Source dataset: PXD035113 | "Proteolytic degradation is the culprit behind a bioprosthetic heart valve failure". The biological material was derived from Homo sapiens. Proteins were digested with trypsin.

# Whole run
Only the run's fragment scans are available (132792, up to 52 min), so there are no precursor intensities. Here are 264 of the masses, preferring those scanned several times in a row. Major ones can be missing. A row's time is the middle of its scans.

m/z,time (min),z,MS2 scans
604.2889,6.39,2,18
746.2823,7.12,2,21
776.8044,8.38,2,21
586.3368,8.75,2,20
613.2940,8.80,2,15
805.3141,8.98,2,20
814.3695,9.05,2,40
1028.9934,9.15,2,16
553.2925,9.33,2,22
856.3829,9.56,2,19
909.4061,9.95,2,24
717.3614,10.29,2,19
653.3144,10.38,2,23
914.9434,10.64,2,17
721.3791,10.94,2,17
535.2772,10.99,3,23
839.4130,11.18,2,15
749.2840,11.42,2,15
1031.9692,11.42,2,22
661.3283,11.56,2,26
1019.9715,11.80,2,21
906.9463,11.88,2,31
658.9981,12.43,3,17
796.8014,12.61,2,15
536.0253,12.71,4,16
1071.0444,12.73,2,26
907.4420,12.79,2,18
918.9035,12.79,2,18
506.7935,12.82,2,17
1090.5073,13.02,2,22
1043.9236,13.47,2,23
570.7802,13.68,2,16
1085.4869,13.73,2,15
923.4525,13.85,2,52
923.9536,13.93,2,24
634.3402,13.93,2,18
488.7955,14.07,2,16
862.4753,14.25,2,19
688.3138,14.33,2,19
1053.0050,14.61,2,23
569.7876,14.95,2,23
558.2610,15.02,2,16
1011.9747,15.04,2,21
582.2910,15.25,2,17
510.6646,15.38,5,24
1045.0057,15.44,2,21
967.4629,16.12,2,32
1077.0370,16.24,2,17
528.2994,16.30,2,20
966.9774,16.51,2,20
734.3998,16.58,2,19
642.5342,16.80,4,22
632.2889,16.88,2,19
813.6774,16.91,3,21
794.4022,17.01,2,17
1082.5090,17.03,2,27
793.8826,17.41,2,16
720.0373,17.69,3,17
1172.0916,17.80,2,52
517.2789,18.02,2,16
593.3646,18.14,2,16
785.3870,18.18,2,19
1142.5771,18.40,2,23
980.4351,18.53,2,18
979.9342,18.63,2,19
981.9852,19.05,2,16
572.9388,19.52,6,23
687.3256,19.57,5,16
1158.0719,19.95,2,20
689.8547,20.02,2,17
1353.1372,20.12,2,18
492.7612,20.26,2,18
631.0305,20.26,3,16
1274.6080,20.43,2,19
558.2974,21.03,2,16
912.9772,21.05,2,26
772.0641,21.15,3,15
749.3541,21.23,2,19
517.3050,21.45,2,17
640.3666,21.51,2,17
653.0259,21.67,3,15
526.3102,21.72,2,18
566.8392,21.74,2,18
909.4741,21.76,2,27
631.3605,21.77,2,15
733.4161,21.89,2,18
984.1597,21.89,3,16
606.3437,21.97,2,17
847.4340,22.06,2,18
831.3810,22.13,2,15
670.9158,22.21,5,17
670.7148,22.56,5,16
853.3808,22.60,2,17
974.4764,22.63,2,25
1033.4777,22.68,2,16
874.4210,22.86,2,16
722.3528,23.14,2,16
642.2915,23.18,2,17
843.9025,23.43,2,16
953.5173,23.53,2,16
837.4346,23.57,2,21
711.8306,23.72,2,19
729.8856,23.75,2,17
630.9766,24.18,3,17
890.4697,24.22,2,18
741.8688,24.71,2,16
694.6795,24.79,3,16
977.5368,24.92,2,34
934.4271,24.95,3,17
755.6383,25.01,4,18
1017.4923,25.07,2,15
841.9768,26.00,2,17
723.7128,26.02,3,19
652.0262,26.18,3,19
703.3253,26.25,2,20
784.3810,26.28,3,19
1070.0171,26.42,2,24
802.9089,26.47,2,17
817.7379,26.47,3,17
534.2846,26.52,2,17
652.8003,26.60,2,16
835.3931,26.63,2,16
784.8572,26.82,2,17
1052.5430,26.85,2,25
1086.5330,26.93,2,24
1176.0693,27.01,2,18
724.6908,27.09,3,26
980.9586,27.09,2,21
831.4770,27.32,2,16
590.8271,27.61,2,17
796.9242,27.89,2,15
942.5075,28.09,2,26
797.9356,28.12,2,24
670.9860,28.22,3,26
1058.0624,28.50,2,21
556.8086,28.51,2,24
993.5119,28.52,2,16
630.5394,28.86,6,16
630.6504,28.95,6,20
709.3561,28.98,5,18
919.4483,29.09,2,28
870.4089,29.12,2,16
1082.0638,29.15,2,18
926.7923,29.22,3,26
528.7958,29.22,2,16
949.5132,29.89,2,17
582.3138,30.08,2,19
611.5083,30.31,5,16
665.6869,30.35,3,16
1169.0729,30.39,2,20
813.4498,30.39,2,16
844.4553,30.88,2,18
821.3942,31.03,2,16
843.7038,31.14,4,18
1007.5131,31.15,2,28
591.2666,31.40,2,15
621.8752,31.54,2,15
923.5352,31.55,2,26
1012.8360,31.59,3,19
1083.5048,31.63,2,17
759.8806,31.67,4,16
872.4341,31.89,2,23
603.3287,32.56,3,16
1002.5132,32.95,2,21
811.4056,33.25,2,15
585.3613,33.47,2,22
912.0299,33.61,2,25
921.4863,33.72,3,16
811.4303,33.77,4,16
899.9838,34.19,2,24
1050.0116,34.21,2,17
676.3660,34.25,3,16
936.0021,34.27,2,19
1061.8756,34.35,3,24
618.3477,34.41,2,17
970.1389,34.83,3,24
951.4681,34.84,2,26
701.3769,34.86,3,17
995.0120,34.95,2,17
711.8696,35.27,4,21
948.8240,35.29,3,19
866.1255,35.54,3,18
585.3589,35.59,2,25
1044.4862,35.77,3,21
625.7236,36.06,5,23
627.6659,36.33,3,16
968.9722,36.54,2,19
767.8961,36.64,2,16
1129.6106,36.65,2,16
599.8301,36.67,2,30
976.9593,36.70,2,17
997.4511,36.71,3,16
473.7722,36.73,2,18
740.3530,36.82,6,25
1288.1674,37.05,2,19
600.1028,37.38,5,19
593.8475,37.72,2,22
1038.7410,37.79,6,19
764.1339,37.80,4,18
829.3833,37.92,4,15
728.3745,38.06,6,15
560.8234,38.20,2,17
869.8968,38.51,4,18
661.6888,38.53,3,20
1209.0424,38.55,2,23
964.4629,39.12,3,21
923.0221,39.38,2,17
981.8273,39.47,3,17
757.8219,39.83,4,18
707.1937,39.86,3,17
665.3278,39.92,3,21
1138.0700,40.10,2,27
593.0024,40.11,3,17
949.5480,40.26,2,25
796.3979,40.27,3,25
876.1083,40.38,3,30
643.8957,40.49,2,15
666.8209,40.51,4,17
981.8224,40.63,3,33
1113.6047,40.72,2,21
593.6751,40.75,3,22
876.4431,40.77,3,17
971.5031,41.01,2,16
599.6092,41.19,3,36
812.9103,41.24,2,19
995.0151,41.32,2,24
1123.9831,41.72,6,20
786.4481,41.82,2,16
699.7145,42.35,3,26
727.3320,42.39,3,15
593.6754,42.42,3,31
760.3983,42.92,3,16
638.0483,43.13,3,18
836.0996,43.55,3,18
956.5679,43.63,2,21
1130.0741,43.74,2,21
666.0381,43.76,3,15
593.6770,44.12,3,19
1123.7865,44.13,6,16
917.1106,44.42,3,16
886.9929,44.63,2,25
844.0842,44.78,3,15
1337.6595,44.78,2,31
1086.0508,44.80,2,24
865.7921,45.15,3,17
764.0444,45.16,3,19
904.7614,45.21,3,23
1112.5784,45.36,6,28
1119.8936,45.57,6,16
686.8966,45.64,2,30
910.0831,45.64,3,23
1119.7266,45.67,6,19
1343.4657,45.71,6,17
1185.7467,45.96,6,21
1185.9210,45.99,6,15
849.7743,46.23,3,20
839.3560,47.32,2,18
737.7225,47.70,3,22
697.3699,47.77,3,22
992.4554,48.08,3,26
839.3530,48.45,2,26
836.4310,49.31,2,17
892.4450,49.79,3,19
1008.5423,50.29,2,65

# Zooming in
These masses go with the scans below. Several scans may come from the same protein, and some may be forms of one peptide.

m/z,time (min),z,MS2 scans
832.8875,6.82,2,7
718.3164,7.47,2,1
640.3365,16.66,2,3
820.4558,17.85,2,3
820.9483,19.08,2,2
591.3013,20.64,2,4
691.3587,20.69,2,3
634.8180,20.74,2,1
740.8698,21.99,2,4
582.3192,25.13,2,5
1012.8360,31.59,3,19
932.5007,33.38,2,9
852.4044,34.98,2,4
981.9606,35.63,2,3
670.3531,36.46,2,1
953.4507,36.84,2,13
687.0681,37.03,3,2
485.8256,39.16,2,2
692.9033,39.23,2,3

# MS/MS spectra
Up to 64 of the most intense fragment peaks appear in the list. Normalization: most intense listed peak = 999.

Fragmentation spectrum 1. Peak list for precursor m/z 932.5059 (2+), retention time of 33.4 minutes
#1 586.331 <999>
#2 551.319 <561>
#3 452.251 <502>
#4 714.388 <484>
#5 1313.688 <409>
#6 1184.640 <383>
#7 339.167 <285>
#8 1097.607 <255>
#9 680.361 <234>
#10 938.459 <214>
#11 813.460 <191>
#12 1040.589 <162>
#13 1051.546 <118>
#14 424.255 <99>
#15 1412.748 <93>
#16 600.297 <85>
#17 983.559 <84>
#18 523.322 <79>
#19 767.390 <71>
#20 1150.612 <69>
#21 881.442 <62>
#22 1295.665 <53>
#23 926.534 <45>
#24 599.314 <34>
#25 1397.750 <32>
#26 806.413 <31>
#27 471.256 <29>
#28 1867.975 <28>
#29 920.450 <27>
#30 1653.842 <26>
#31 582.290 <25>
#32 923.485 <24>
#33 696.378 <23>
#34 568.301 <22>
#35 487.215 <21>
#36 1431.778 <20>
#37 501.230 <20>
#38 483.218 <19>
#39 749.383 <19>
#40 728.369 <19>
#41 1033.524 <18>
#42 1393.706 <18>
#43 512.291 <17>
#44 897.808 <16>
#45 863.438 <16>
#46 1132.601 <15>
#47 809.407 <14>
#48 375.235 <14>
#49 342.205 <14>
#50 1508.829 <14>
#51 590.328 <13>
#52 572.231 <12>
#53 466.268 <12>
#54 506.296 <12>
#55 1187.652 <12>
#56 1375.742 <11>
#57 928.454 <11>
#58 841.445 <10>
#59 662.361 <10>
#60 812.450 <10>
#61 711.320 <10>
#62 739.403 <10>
Identified fragments: none made
What it could be: not identified

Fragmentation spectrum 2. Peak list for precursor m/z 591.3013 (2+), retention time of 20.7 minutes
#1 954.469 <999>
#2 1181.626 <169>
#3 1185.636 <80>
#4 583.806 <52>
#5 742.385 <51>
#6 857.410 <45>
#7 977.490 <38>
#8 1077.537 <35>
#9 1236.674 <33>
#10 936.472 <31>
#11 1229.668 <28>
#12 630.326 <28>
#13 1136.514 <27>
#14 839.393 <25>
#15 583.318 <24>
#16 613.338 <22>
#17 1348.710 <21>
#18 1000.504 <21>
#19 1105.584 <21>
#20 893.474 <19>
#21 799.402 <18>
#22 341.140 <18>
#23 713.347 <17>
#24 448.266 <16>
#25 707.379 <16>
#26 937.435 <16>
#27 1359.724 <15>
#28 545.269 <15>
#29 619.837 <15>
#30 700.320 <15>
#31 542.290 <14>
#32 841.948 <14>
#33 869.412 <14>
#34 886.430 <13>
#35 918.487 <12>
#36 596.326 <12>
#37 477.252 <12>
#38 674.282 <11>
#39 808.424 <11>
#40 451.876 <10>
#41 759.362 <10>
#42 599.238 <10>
Identified fragments:
| m/z | ion |
|---|---|
| 613.338 | y4 |
| 742.385 | y5 |
| 857.410 | y6 |
| 954.469 | y7 |
| 596.326 | y4-NH3 |
| 839.393 | y6-H2O |
| 936.472 | y7-H2O |
| 937.435 | y7-NH3 |
What it could be:
1. NIPDEYFKR - 0.99
Source protein: Lumican (LUM, P51884)

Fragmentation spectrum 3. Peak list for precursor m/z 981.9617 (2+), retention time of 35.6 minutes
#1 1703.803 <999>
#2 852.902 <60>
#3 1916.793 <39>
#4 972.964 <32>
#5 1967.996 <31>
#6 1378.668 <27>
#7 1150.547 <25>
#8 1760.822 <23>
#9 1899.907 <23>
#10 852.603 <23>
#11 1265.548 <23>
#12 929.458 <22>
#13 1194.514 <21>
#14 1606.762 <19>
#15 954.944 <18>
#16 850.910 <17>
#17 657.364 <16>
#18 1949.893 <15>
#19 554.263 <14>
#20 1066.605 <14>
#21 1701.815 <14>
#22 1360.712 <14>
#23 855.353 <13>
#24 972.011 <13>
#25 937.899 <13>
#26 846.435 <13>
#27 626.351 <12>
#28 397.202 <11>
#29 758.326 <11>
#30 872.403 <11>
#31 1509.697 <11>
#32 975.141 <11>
Identified fragments: none made
What it could be: no reliable match

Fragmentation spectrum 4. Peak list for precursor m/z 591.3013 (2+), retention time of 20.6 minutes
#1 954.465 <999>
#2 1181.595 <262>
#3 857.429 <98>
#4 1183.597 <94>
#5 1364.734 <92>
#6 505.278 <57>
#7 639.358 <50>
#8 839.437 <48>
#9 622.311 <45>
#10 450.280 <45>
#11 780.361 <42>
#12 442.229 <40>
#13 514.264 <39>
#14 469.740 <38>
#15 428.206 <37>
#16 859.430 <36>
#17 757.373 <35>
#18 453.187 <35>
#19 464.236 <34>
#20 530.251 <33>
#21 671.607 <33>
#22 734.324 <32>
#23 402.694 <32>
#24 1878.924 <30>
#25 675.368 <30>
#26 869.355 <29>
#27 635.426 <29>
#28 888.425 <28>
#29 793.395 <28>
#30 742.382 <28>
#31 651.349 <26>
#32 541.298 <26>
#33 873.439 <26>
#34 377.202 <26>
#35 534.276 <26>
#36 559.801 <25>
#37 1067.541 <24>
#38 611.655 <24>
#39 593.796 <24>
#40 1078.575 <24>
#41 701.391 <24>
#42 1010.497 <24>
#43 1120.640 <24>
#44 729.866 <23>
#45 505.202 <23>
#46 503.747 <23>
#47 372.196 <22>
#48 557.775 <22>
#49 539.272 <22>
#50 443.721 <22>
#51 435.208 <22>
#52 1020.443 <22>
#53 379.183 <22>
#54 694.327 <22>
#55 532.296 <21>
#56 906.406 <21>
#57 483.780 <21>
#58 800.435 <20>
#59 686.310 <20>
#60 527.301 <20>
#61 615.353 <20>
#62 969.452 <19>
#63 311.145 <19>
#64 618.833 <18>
Identified fragments:
| m/z | ion |
|---|---|
| 450.280 | y3 |
| 742.382 | y5 |
| 954.465 | y7 |
| 1067.541 | y8 |
| 534.276 | y8^2+ |
| 1181.595 | prec |
What it could be:
1. NIPDEYFKR - 0.95
Source protein: Lumican (LUM, P51884)

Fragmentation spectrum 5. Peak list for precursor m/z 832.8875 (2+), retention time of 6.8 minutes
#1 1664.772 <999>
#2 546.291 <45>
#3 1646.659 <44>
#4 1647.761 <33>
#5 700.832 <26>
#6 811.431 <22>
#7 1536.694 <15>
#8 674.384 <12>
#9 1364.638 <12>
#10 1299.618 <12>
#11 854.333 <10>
Identified fragments:
| m/z | ion |
|---|---|
| 546.291 | y5 |
| 674.384 | y6 |
| 811.431 | y7 |
| 1299.618 | y11 |
| 700.832 | y12^2+ |
| 854.333 | b7 |
| 1664.772 | prec |
What it could be:
1. TYTC(+57.02)NVDHKPSNTK - 0.90
Source protein: Immunoglobulin heavy constant gamma 2 (IGHG2, P01859) (or a close relative)

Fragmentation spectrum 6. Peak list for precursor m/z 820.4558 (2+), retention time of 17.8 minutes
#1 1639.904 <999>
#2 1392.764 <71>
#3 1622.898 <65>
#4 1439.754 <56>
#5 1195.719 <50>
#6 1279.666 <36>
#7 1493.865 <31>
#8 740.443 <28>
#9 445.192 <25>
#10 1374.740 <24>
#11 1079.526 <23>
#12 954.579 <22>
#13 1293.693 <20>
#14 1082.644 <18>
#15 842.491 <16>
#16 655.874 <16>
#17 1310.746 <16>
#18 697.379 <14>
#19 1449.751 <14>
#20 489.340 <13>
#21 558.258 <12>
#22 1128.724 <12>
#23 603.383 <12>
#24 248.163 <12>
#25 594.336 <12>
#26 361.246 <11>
Identified fragments:
| m/z | ion |
|---|---|
| 248.163 | y2 |
| 361.246 | y3 |
| 489.340 | y4 |
| 603.383 | y5 |
| 740.443 | y6 |
| 954.579 | y8 |
| 1082.644 | y9 |
| 1195.719 | y10 |
| 1310.746 | y11 |
| 655.874 | y11^2+ |
| 445.192 | b4 |
| 1279.666 | b11 |
| 1392.764 | b12 |
| 1374.740 | b12-H2O |
| 1639.904 | prec |
What it could be:
1. SLEDLQLTHNKITK - 0.99
Source protein: Lumican (LUM, P51884)

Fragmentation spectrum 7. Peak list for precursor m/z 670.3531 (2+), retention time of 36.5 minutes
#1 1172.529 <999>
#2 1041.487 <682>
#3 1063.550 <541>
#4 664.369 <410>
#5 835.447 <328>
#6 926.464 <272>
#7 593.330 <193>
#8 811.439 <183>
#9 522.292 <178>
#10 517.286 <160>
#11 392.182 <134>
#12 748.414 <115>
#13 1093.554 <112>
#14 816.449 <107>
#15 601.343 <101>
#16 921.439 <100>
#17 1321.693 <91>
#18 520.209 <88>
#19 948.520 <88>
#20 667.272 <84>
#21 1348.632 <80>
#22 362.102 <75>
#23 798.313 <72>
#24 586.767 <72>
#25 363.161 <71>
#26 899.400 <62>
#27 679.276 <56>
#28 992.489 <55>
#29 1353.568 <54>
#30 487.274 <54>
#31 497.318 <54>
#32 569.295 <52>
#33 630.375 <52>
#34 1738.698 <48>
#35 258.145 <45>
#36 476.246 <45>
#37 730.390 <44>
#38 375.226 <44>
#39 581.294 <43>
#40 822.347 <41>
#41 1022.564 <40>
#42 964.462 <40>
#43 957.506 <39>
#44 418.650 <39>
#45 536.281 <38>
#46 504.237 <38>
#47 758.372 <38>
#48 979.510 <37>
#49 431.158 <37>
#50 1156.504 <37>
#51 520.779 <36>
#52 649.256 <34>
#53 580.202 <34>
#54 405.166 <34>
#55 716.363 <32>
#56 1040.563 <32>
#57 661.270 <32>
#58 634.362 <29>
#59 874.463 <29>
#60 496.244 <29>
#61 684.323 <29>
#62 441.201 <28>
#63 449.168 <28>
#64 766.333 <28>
Identified fragments:
| m/z | ion |
|---|---|
| 601.343 | y5 |
| 748.414 | y6 |
| 835.447 | y7 |
| 948.520 | y8 |
| 1063.550 | y9 |
| 392.182 | b3 |
What it could be:
1. YLDLSFNQIAR - 0.99
Source protein: Lumican (LUM, P51884)

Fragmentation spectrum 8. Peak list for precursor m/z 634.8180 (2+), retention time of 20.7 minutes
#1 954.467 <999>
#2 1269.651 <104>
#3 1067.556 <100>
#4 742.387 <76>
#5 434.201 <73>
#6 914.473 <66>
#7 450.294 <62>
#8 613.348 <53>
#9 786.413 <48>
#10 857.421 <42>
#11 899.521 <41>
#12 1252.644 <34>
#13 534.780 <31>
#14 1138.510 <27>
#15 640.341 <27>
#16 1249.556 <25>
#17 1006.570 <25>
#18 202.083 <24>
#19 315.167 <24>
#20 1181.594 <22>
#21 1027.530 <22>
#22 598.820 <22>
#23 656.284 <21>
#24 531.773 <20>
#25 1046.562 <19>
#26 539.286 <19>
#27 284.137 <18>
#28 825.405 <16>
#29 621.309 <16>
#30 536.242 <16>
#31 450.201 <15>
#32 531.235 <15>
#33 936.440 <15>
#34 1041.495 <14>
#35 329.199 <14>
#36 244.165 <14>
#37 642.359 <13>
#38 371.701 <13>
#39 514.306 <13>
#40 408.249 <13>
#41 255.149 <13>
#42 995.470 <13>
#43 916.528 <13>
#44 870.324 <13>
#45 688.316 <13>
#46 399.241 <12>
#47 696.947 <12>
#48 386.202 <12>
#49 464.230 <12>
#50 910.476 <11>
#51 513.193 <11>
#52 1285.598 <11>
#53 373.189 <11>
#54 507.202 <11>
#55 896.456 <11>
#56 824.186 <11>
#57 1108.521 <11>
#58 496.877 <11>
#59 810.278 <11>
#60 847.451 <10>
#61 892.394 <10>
Against scan 2, the neutral mass is about 87.03 Da heavier. Recurring here: that scan's y4, y5, y6 and y7.
Identified fragments:
| m/z | ion |
|---|---|
| 613.348 | y4 |
| 742.387 | y5 |
| 371.701 | y5^2+ |
| 857.421 | y6 |
| 954.467 | y7 |
| 1067.556 | y8 |
| 1181.594 | y9 |
| 202.083 | b2 |
| 315.167 | b3 |
| 656.284 | b6 |
| 936.440 | y7-H2O |
What it could be:
1. SNIPDEYFKR - 0.99
Source protein: Lumican (LUM, P51884)

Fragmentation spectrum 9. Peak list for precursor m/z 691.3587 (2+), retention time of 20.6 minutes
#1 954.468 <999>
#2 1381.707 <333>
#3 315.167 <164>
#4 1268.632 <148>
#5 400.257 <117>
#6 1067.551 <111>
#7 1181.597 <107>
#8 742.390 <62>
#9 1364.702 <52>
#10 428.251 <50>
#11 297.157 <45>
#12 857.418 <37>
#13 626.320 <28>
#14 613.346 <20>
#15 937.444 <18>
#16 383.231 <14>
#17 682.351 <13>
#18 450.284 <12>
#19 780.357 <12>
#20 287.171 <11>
Compared with scan 8, the neutral mass is about 113.08 Da heavier. Shared peaks include scan 8's y4, y5, y6, y7, y8 and y9. Shifted by that mass: scan 8's b2 to 315.167 (b3 here), b3 to 428.251 (b4 here).
Identified fragments:
| m/z | ion |
|---|---|
| 450.284 | y3 |
| 613.346 | y4 |
| 742.390 | y5 |
| 857.418 | y6 |
| 954.468 | y7 |
| 1067.551 | y8 |
| 1181.597 | y9 |
| 1268.632 | y10 |
| 315.167 | b3 |
| 428.251 | b4 |
| 937.444 | y7-NH3 |
| 297.157 | b3-H2O |
| 287.171 | a3 |
| 400.257 | a4 |
| 682.351 | prec-H2O^2+ |
| 1381.707 | prec |
| 780.357 | internal-PDEYFK |
What it could be:
1. ISNIPDEYFKR - 0.99
Source protein: Lumican (LUM, P51884)

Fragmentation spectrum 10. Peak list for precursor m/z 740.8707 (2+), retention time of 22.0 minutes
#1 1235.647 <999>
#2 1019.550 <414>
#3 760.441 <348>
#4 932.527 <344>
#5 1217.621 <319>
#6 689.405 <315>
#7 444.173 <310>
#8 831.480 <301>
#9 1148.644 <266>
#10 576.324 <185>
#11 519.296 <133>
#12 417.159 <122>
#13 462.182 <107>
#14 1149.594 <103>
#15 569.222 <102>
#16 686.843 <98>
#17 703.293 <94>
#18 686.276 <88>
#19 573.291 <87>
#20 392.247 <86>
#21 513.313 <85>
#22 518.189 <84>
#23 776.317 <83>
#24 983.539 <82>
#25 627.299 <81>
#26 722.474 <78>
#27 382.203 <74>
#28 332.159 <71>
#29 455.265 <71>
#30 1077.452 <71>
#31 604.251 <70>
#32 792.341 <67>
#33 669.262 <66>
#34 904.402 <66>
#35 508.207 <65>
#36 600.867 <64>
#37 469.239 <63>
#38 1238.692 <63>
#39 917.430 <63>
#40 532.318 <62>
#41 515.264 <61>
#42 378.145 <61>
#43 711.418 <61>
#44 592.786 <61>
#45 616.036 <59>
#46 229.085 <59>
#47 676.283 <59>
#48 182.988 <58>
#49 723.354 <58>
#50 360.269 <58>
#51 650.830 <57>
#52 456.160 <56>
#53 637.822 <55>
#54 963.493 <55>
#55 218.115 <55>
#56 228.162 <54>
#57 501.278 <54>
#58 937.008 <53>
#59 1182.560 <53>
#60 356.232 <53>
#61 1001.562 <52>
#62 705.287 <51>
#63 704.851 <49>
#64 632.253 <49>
Identified fragments:
| m/z | ion |
|---|---|
| 519.296 | y4 |
| 576.324 | y5 |
| 689.405 | y6 |
| 760.441 | y7 |
| 831.480 | y8 |
| 932.527 | y9 |
| 1019.550 | y10 |
| 1235.647 | y12 |
| 462.182 | b4 |
| 792.341 | b8 |
| 1001.562 | y10-H2O |
| 501.278 | y10-H2O^2+ |
| 1217.621 | y12-H2O |
| 444.173 | b4-H2O |
| 632.253 | b6-H2O |
| 703.293 | b7-H2O |
| 218.115 | a2 |
What it could be:
1. (+57.02)-STSESTAALGC(+57.02)LVK - 0.65
Source protein: Immunoglobulin heavy constant gamma 2 (IGHG2, P01859) (or a close relative), if the peptide is right

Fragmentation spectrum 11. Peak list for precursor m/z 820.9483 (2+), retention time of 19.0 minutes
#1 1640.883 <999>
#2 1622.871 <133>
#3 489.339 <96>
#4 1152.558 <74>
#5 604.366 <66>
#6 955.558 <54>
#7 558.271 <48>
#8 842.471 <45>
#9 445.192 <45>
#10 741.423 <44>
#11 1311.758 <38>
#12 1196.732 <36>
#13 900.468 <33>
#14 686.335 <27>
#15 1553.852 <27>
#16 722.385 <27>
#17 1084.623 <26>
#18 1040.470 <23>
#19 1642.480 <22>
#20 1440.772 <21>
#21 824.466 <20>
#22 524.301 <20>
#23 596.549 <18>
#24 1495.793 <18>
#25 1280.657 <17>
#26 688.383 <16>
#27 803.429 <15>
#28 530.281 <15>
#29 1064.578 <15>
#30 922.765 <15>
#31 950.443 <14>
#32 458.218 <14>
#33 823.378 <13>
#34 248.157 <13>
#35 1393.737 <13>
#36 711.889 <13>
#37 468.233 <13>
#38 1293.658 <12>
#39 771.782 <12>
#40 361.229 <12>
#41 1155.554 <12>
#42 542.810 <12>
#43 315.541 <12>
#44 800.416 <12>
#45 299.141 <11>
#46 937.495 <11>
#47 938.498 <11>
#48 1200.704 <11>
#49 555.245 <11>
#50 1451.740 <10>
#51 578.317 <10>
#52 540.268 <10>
Compared with scan 6, the neutral mass is about 0.99 Da heavier. Shared peaks include that scan's b4, y2 and y4. Shifted by that mass: scan 6's b11 to 1280.657, b12 to 1393.737, y5 to 604.366, y6 to 741.423, y8 to 955.558.
Identified fragments:
| m/z | ion |
|---|---|
| 248.157 | y2 |
| 489.339 | y4 |
| 604.366 | y5 |
| 741.423 | y6 |
| 842.471 | y7 |
| 955.558 | y8 |
| 1440.772 | y12 |
| 1553.852 | y13 |
| 445.192 | b4 |
| 558.271 | b5 |
| 686.335 | b6 |
| 900.468 | b8 |
| 1152.558 | b10 |
| 1280.657 | b11 |
| 1393.737 | b12 |
| 824.466 | y7-H2O |
| 711.889 | y12-H2O^2+ |
| 540.268 | b5-H2O |
| 530.281 | a5 |
| 1640.883 | prec |
What it could be:
1. SLEDLQLTHN(+0.98)KITK - 0.99
Source protein: Lumican (LUM, P51884)

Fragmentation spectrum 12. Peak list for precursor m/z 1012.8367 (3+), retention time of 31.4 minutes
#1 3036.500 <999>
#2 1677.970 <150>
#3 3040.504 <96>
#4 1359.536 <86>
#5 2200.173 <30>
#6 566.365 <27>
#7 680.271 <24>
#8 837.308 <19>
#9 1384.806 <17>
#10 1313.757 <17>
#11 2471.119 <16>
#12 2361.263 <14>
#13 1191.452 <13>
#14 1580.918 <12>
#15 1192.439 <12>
Identified fragments:
| m/z | ion |
|---|---|
| 566.365 | y5 |
| 1313.757 | y12 |
| 1384.806 | y13 |
| 1580.918 | y15 |
| 1677.970 | y16 |
| 2200.173 | y21 |
| 837.308 | b6 |
| 1191.452 | b9 |
| 1359.536 | b11 |
| 680.271 | b11^2+ |
| 2471.119 | b22 |
| 3036.500 | prec |
What it could be:
1. KC(+57.02)C(+57.02)VEC(+57.02)PPC(+57.02)PAPPVAGPSVFLFPPKPK - 0.90
Source protein: Immunoglobulin heavy constant gamma 2 (IGHG2, P01859)

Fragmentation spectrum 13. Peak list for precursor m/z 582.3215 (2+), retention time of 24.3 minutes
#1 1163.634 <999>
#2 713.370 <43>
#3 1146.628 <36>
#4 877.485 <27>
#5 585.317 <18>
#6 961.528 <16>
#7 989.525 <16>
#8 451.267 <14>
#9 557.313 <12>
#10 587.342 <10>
Identified fragments: none made
What it could be: unknown

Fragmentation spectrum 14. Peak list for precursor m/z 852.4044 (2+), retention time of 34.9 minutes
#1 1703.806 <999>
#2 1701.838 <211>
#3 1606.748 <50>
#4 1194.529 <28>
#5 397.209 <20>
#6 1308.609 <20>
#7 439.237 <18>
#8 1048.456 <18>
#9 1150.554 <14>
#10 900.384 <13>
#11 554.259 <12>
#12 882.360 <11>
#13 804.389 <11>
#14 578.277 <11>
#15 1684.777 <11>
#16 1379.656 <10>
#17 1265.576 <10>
Identified fragments:
| m/z | ion |
|---|---|
| 397.209 | y3 |
| 1150.554 | y10 |
| 1265.576 | y11 |
| 1606.748 | y14 |
| 439.237 | b4 |
| 554.259 | b5 |
| 900.384 | b9 |
| 1194.529 | b11 |
| 882.360 | b9-H2O |
| 1703.806 | prec |
What it could be:
1. PPMLDSDGSFFLYSK - 0.90
Source protein: Immunoglobulin heavy constant gamma 2 (IGHG2, P01859) (or a close relative)

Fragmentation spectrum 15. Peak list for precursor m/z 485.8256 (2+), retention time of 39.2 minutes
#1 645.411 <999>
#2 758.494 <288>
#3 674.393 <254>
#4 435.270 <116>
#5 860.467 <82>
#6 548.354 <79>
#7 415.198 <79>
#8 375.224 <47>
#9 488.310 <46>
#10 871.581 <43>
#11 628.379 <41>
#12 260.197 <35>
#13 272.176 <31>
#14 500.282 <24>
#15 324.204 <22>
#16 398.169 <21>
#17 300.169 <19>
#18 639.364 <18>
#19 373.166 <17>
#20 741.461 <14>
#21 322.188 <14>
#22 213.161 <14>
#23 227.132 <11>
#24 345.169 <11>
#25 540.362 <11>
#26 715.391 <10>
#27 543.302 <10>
Identified fragments:
| m/z | ion |
|---|---|
| 322.188 | y2 |
| 435.270 | y3 |
| 548.354 | y4 |
| 645.411 | y5 |
| 758.494 | y6 |
| 871.581 | y7 |
| 213.161 | b2 |
| 628.379 | y5-NH3 |
| 741.461 | y6-NH3 |
What it could be:
1. VLLPLIFR - 0.99
Source protein: Band 3 anion transport protein (SLC4A1, P02730)

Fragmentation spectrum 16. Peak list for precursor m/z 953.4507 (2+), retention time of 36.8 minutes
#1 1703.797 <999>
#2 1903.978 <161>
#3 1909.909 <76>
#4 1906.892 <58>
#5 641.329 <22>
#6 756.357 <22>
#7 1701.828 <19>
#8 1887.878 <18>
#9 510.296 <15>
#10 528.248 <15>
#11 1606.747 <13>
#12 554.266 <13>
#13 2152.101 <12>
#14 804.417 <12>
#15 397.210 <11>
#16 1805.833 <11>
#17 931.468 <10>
Compared with scan 14, this peptide measures about 202.09 Da heavier. The peaks in common include that scan's y14. Moved by the same mass: scan 14's b4 to 641.329 (b6 here), b5 to 756.357 (b7 here).
Identified fragments:
| m/z | ion |
|---|---|
| 510.296 | y4 |
| 804.417 | y6 |
| 1606.747 | y14 |
| 1703.797 | y15 |
| 397.210 | b4 |
| 528.248 | b5 |
| 641.329 | b6 |
| 756.357 | b7 |
| 931.468 | y8-NH3 |
| 554.266 | internal-PPMLD |
What it could be:
1. TTPPMLDSDGSFFLYSK - 0.99
Source protein: Immunoglobulin heavy constant gamma 2 (IGHG2, P01859) (or a close relative)

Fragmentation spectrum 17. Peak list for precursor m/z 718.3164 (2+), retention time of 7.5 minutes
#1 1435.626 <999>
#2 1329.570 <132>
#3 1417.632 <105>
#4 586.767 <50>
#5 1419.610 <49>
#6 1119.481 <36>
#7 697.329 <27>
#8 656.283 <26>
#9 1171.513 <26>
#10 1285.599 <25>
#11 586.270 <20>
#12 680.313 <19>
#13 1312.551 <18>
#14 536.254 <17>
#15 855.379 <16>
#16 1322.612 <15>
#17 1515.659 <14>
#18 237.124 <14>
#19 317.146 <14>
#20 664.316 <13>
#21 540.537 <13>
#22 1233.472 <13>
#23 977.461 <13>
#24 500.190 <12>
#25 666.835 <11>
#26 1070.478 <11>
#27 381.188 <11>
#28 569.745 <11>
Relative to scan 5, the neutral mass is about 229.14 Da lighter. Moved by the same mass, divided by the ion's charge: scan 5's y5 to 317.146 (y3 here), y11 to 1070.478 (y9 here), y12^2+ to 586.270 (y10^2+ here).
Identified fragments:
| m/z | ion |
|---|---|
| 317.146 | y3 |
| 697.329 | y6 |
| 1070.478 | y9 |
| 1171.513 | y10 |
| 586.270 | y10^2+ |
| 1119.481 | b9 |
| 680.313 | y6-NH3 |
| 237.124 | a2 |
| 1435.626 | prec |
What it could be:
1. TYTC(+57.02)NVDHKPSN - 0.85
Source protein: Immunoglobulin heavy constant gamma 2 (IGHG2, P01859) (or a close relative)

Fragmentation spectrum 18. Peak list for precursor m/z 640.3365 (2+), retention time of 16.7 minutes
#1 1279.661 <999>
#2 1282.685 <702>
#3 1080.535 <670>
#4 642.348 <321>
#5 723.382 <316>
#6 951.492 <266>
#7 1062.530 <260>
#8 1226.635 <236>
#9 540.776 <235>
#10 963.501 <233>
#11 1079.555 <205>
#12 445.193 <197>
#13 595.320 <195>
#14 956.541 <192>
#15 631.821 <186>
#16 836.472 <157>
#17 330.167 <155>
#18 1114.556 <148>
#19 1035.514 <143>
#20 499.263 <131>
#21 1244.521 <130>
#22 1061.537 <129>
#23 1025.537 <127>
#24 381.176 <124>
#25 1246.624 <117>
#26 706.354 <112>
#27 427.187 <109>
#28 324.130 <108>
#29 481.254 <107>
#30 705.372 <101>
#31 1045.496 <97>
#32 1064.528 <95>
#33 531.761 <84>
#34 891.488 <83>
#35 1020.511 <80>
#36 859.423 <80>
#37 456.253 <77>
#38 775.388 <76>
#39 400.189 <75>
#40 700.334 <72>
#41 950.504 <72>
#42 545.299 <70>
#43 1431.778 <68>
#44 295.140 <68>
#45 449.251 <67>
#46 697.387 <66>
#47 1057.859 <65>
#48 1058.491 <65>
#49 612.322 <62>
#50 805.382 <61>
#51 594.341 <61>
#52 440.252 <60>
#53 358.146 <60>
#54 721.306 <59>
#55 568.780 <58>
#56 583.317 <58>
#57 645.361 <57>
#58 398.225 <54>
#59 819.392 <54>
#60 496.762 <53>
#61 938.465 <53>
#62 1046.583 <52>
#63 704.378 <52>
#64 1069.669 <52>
Compared with scan 6, the neutral mass is about 360.24 Da lighter. Shared peaks include that scan's b4. Moved by the same mass: scan 6's y8 to 594.341 (y5 here), y11 to 950.504 (y8 here).
Identified fragments:
| m/z | ion |
|---|---|
| 481.254 | y4 |
| 594.341 | y5 |
| 950.504 | y8 |
| 1079.555 | y9 |
| 330.167 | b3 |
| 445.193 | b4 |
| 704.378 | y6-H2O |
| 705.372 | y6-NH3 |
| 1061.537 | y9-H2O |
| 1062.530 | y9-NH3 |
| 531.761 | y9-NH3^2+ |
| 427.187 | b4-H2O |
| 631.821 | prec-NH3^2+ |
| 1279.661 | prec |
What it could be:
1. SLEDLQLT(-18.01)HNK - 0.60
2. SLED(-18.01)LQLTHNK - 0.05
The doubt is over which residue is modified.
Source protein: Lumican (LUM, P51884), if the peptide is right

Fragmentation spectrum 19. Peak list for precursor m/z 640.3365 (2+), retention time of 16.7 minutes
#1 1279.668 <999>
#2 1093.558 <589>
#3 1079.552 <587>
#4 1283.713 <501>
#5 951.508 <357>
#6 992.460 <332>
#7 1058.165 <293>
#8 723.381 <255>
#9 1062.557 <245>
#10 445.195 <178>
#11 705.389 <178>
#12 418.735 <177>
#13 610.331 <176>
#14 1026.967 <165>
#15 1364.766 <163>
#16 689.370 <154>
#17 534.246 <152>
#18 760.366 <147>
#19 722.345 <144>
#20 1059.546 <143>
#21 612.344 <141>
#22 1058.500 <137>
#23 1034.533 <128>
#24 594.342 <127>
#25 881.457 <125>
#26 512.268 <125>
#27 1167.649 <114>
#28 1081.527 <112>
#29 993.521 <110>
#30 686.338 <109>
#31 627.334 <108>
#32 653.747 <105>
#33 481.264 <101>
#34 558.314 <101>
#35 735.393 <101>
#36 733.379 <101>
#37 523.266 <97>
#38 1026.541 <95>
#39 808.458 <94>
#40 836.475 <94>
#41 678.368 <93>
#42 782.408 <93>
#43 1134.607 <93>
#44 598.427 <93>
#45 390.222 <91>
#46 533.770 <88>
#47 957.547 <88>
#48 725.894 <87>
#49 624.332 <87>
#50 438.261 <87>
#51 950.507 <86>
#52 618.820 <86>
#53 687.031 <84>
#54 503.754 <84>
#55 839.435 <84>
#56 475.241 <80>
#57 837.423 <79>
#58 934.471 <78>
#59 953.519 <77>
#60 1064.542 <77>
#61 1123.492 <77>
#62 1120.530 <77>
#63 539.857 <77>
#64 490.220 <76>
Identified fragments: none made
What it could be: no reliable match

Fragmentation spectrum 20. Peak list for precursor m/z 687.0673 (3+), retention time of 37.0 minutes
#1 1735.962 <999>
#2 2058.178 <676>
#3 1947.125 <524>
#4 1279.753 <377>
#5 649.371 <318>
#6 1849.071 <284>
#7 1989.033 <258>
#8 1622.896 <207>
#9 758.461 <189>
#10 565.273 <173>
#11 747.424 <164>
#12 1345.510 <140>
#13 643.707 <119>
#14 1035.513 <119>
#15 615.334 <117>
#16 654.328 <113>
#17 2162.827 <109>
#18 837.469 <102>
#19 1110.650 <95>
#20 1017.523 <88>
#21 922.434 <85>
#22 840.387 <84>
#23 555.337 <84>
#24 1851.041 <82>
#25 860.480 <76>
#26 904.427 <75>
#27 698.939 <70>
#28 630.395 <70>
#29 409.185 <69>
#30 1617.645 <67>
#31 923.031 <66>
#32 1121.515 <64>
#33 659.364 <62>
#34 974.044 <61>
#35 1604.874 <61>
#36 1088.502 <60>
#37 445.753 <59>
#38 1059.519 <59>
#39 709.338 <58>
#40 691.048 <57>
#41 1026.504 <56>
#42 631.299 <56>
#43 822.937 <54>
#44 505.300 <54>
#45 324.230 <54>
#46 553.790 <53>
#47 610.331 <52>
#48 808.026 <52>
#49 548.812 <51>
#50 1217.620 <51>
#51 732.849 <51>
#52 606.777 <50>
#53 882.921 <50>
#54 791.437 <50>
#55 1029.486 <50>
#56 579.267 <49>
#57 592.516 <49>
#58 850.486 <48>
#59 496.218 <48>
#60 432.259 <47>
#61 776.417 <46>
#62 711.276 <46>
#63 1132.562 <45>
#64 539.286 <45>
Identified fragments:
| m/z | ion |
|---|---|
| 630.395 | y6 |
| 758.461 | y7 |
| 1279.753 | y12 |
| 747.424 | y14^2+ |
| 1622.896 | y15 |
| 1735.962 | y16 |
| 1849.071 | y17 |
| 324.230 | b3 |
| 837.469 | b8 |
| 1604.874 | y15-H2O |
What it could be:
1. IPILEVDGLTLHQSLAIAR - 0.90
Source protein: Hematopoietic prostaglandin D synthase (HPGDS, O60760)

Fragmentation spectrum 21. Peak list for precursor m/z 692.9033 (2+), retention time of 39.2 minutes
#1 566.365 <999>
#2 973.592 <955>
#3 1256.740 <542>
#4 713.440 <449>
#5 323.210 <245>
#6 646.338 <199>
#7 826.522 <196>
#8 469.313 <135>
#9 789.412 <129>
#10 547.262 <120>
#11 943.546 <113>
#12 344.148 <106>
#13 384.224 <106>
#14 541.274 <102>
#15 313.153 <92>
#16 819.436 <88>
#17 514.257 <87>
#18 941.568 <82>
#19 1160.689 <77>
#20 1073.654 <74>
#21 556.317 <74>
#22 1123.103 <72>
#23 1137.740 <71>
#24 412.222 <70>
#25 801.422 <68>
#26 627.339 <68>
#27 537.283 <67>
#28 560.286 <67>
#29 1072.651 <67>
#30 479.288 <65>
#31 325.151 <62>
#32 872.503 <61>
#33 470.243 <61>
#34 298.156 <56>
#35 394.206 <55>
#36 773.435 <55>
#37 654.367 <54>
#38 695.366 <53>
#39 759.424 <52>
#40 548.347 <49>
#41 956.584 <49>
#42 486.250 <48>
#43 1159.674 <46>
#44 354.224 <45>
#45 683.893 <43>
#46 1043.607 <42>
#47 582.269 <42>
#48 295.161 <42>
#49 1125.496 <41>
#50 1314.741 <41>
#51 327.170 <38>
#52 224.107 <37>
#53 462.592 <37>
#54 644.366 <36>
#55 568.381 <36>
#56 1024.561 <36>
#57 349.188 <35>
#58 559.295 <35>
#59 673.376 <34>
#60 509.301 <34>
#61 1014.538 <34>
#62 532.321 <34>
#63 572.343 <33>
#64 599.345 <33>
Identified fragments:
| m/z | ion |
|---|---|
| 469.313 | y4 |
| 566.365 | y5 |
| 713.440 | y6 |
| 826.522 | y7 |
| 973.592 | y8 |
| 1072.651 | y9 |
| 1159.674 | y10 |
| 1256.740 | y11 |
| 313.153 | b4 |
| 412.222 | b5 |
| 559.295 | b6 |
| 819.436 | b8 |
| 394.206 | b5-H2O |
| 541.274 | b6-H2O |
| 654.367 | b7-H2O |
| 801.422 | b8-H2O |
| 384.224 | a5 |
| 683.893 | prec-H2O^2+ |
| 323.210 | internal-PPK |
| 1073.654 | y9 iso1 |
What it could be:
1. AGPSVFLFPPKPK - 0.99
Source protein: Immunoglobulin heavy constant gamma 2 (IGHG2, P01859)

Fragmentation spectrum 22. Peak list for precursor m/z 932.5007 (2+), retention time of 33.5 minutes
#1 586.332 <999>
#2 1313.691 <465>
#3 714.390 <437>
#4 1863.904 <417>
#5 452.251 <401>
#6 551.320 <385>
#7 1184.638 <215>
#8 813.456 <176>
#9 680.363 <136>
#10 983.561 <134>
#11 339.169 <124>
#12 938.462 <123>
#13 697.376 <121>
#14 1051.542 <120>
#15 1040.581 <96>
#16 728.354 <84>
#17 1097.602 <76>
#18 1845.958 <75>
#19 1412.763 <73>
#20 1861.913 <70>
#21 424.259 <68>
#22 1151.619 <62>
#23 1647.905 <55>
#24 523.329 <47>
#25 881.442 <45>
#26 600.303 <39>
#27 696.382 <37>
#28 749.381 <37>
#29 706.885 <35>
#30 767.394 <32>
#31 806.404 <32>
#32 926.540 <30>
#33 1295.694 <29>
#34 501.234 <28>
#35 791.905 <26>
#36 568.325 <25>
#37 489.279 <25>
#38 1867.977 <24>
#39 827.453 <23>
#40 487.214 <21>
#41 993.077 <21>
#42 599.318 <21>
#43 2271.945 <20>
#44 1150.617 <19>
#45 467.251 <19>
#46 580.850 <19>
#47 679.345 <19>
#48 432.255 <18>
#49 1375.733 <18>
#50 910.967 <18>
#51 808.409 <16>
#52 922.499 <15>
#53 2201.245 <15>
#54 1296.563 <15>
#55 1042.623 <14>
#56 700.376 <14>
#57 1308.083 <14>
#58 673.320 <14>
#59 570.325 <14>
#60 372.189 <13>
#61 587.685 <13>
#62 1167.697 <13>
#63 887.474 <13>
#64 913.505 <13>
Identified fragments: none made
What it could be: no peptide assigned

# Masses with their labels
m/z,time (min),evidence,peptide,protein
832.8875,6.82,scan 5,TYTC(+57.02)NVDHKPSNTK,IGHG2 (or a close relative)
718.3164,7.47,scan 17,TYTC(+57.02)NVDHKPSN,IGHG2 (or a close relative)
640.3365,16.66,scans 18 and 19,SLEDLQLT(-18.01)HNK (uncertain),"LUM, if the peptide is right"
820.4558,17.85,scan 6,SLEDLQLTHNKITK,LUM
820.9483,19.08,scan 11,SLEDLQLTHN(+0.98)KITK,LUM
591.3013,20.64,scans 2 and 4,NIPDEYFKR,LUM
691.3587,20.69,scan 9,ISNIPDEYFKR,LUM
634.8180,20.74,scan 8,SNIPDEYFKR,LUM
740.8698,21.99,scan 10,(+57.02)-STSESTAALGC(+57.02)LVK (uncertain),"IGHG2 (or a close relative), if the peptide is right"
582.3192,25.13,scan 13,not assigned,-
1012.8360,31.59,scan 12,KC(+57.02)C(+57.02)VEC(+57.02)PPC(+57.02)PAPPVAGPSVFLFPPKPK,IGHG2
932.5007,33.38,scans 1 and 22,not assigned,-
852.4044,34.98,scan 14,PPMLDSDGSFFLYSK,IGHG2 (or a close relative)
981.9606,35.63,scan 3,not assigned,-
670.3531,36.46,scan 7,YLDLSFNQIAR,LUM
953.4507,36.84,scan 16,TTPPMLDSDGSFFLYSK,IGHG2 (or a close relative)
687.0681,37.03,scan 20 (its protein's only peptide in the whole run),IPILEVDGLTLHQSLAIAR,HPGDS (rests on one peptide)
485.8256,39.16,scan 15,VLLPLIFR,SLC4A1
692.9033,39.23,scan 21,AGPSVFLFPPKPK,IGHG2

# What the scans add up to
- Scans 2, 4, 6, 7, 8, 9 and 11: 5 peptides of Lumican (LUM, P51884). These scans cover residues 138-151, 188-198 and 217-227 of its 338 residues. Scan 18 may belong here too.
- Scans 5, 12, 14, 16, 17 and 21: 6 peptides of Immunoglobulin heavy constant gamma 2 (IGHG2, P01859). These scans cover residues 80-93, 101-127 and 272-288 of its 395 residues. 4 of the peptides could also come from a close relative. Scan 10 may belong here too.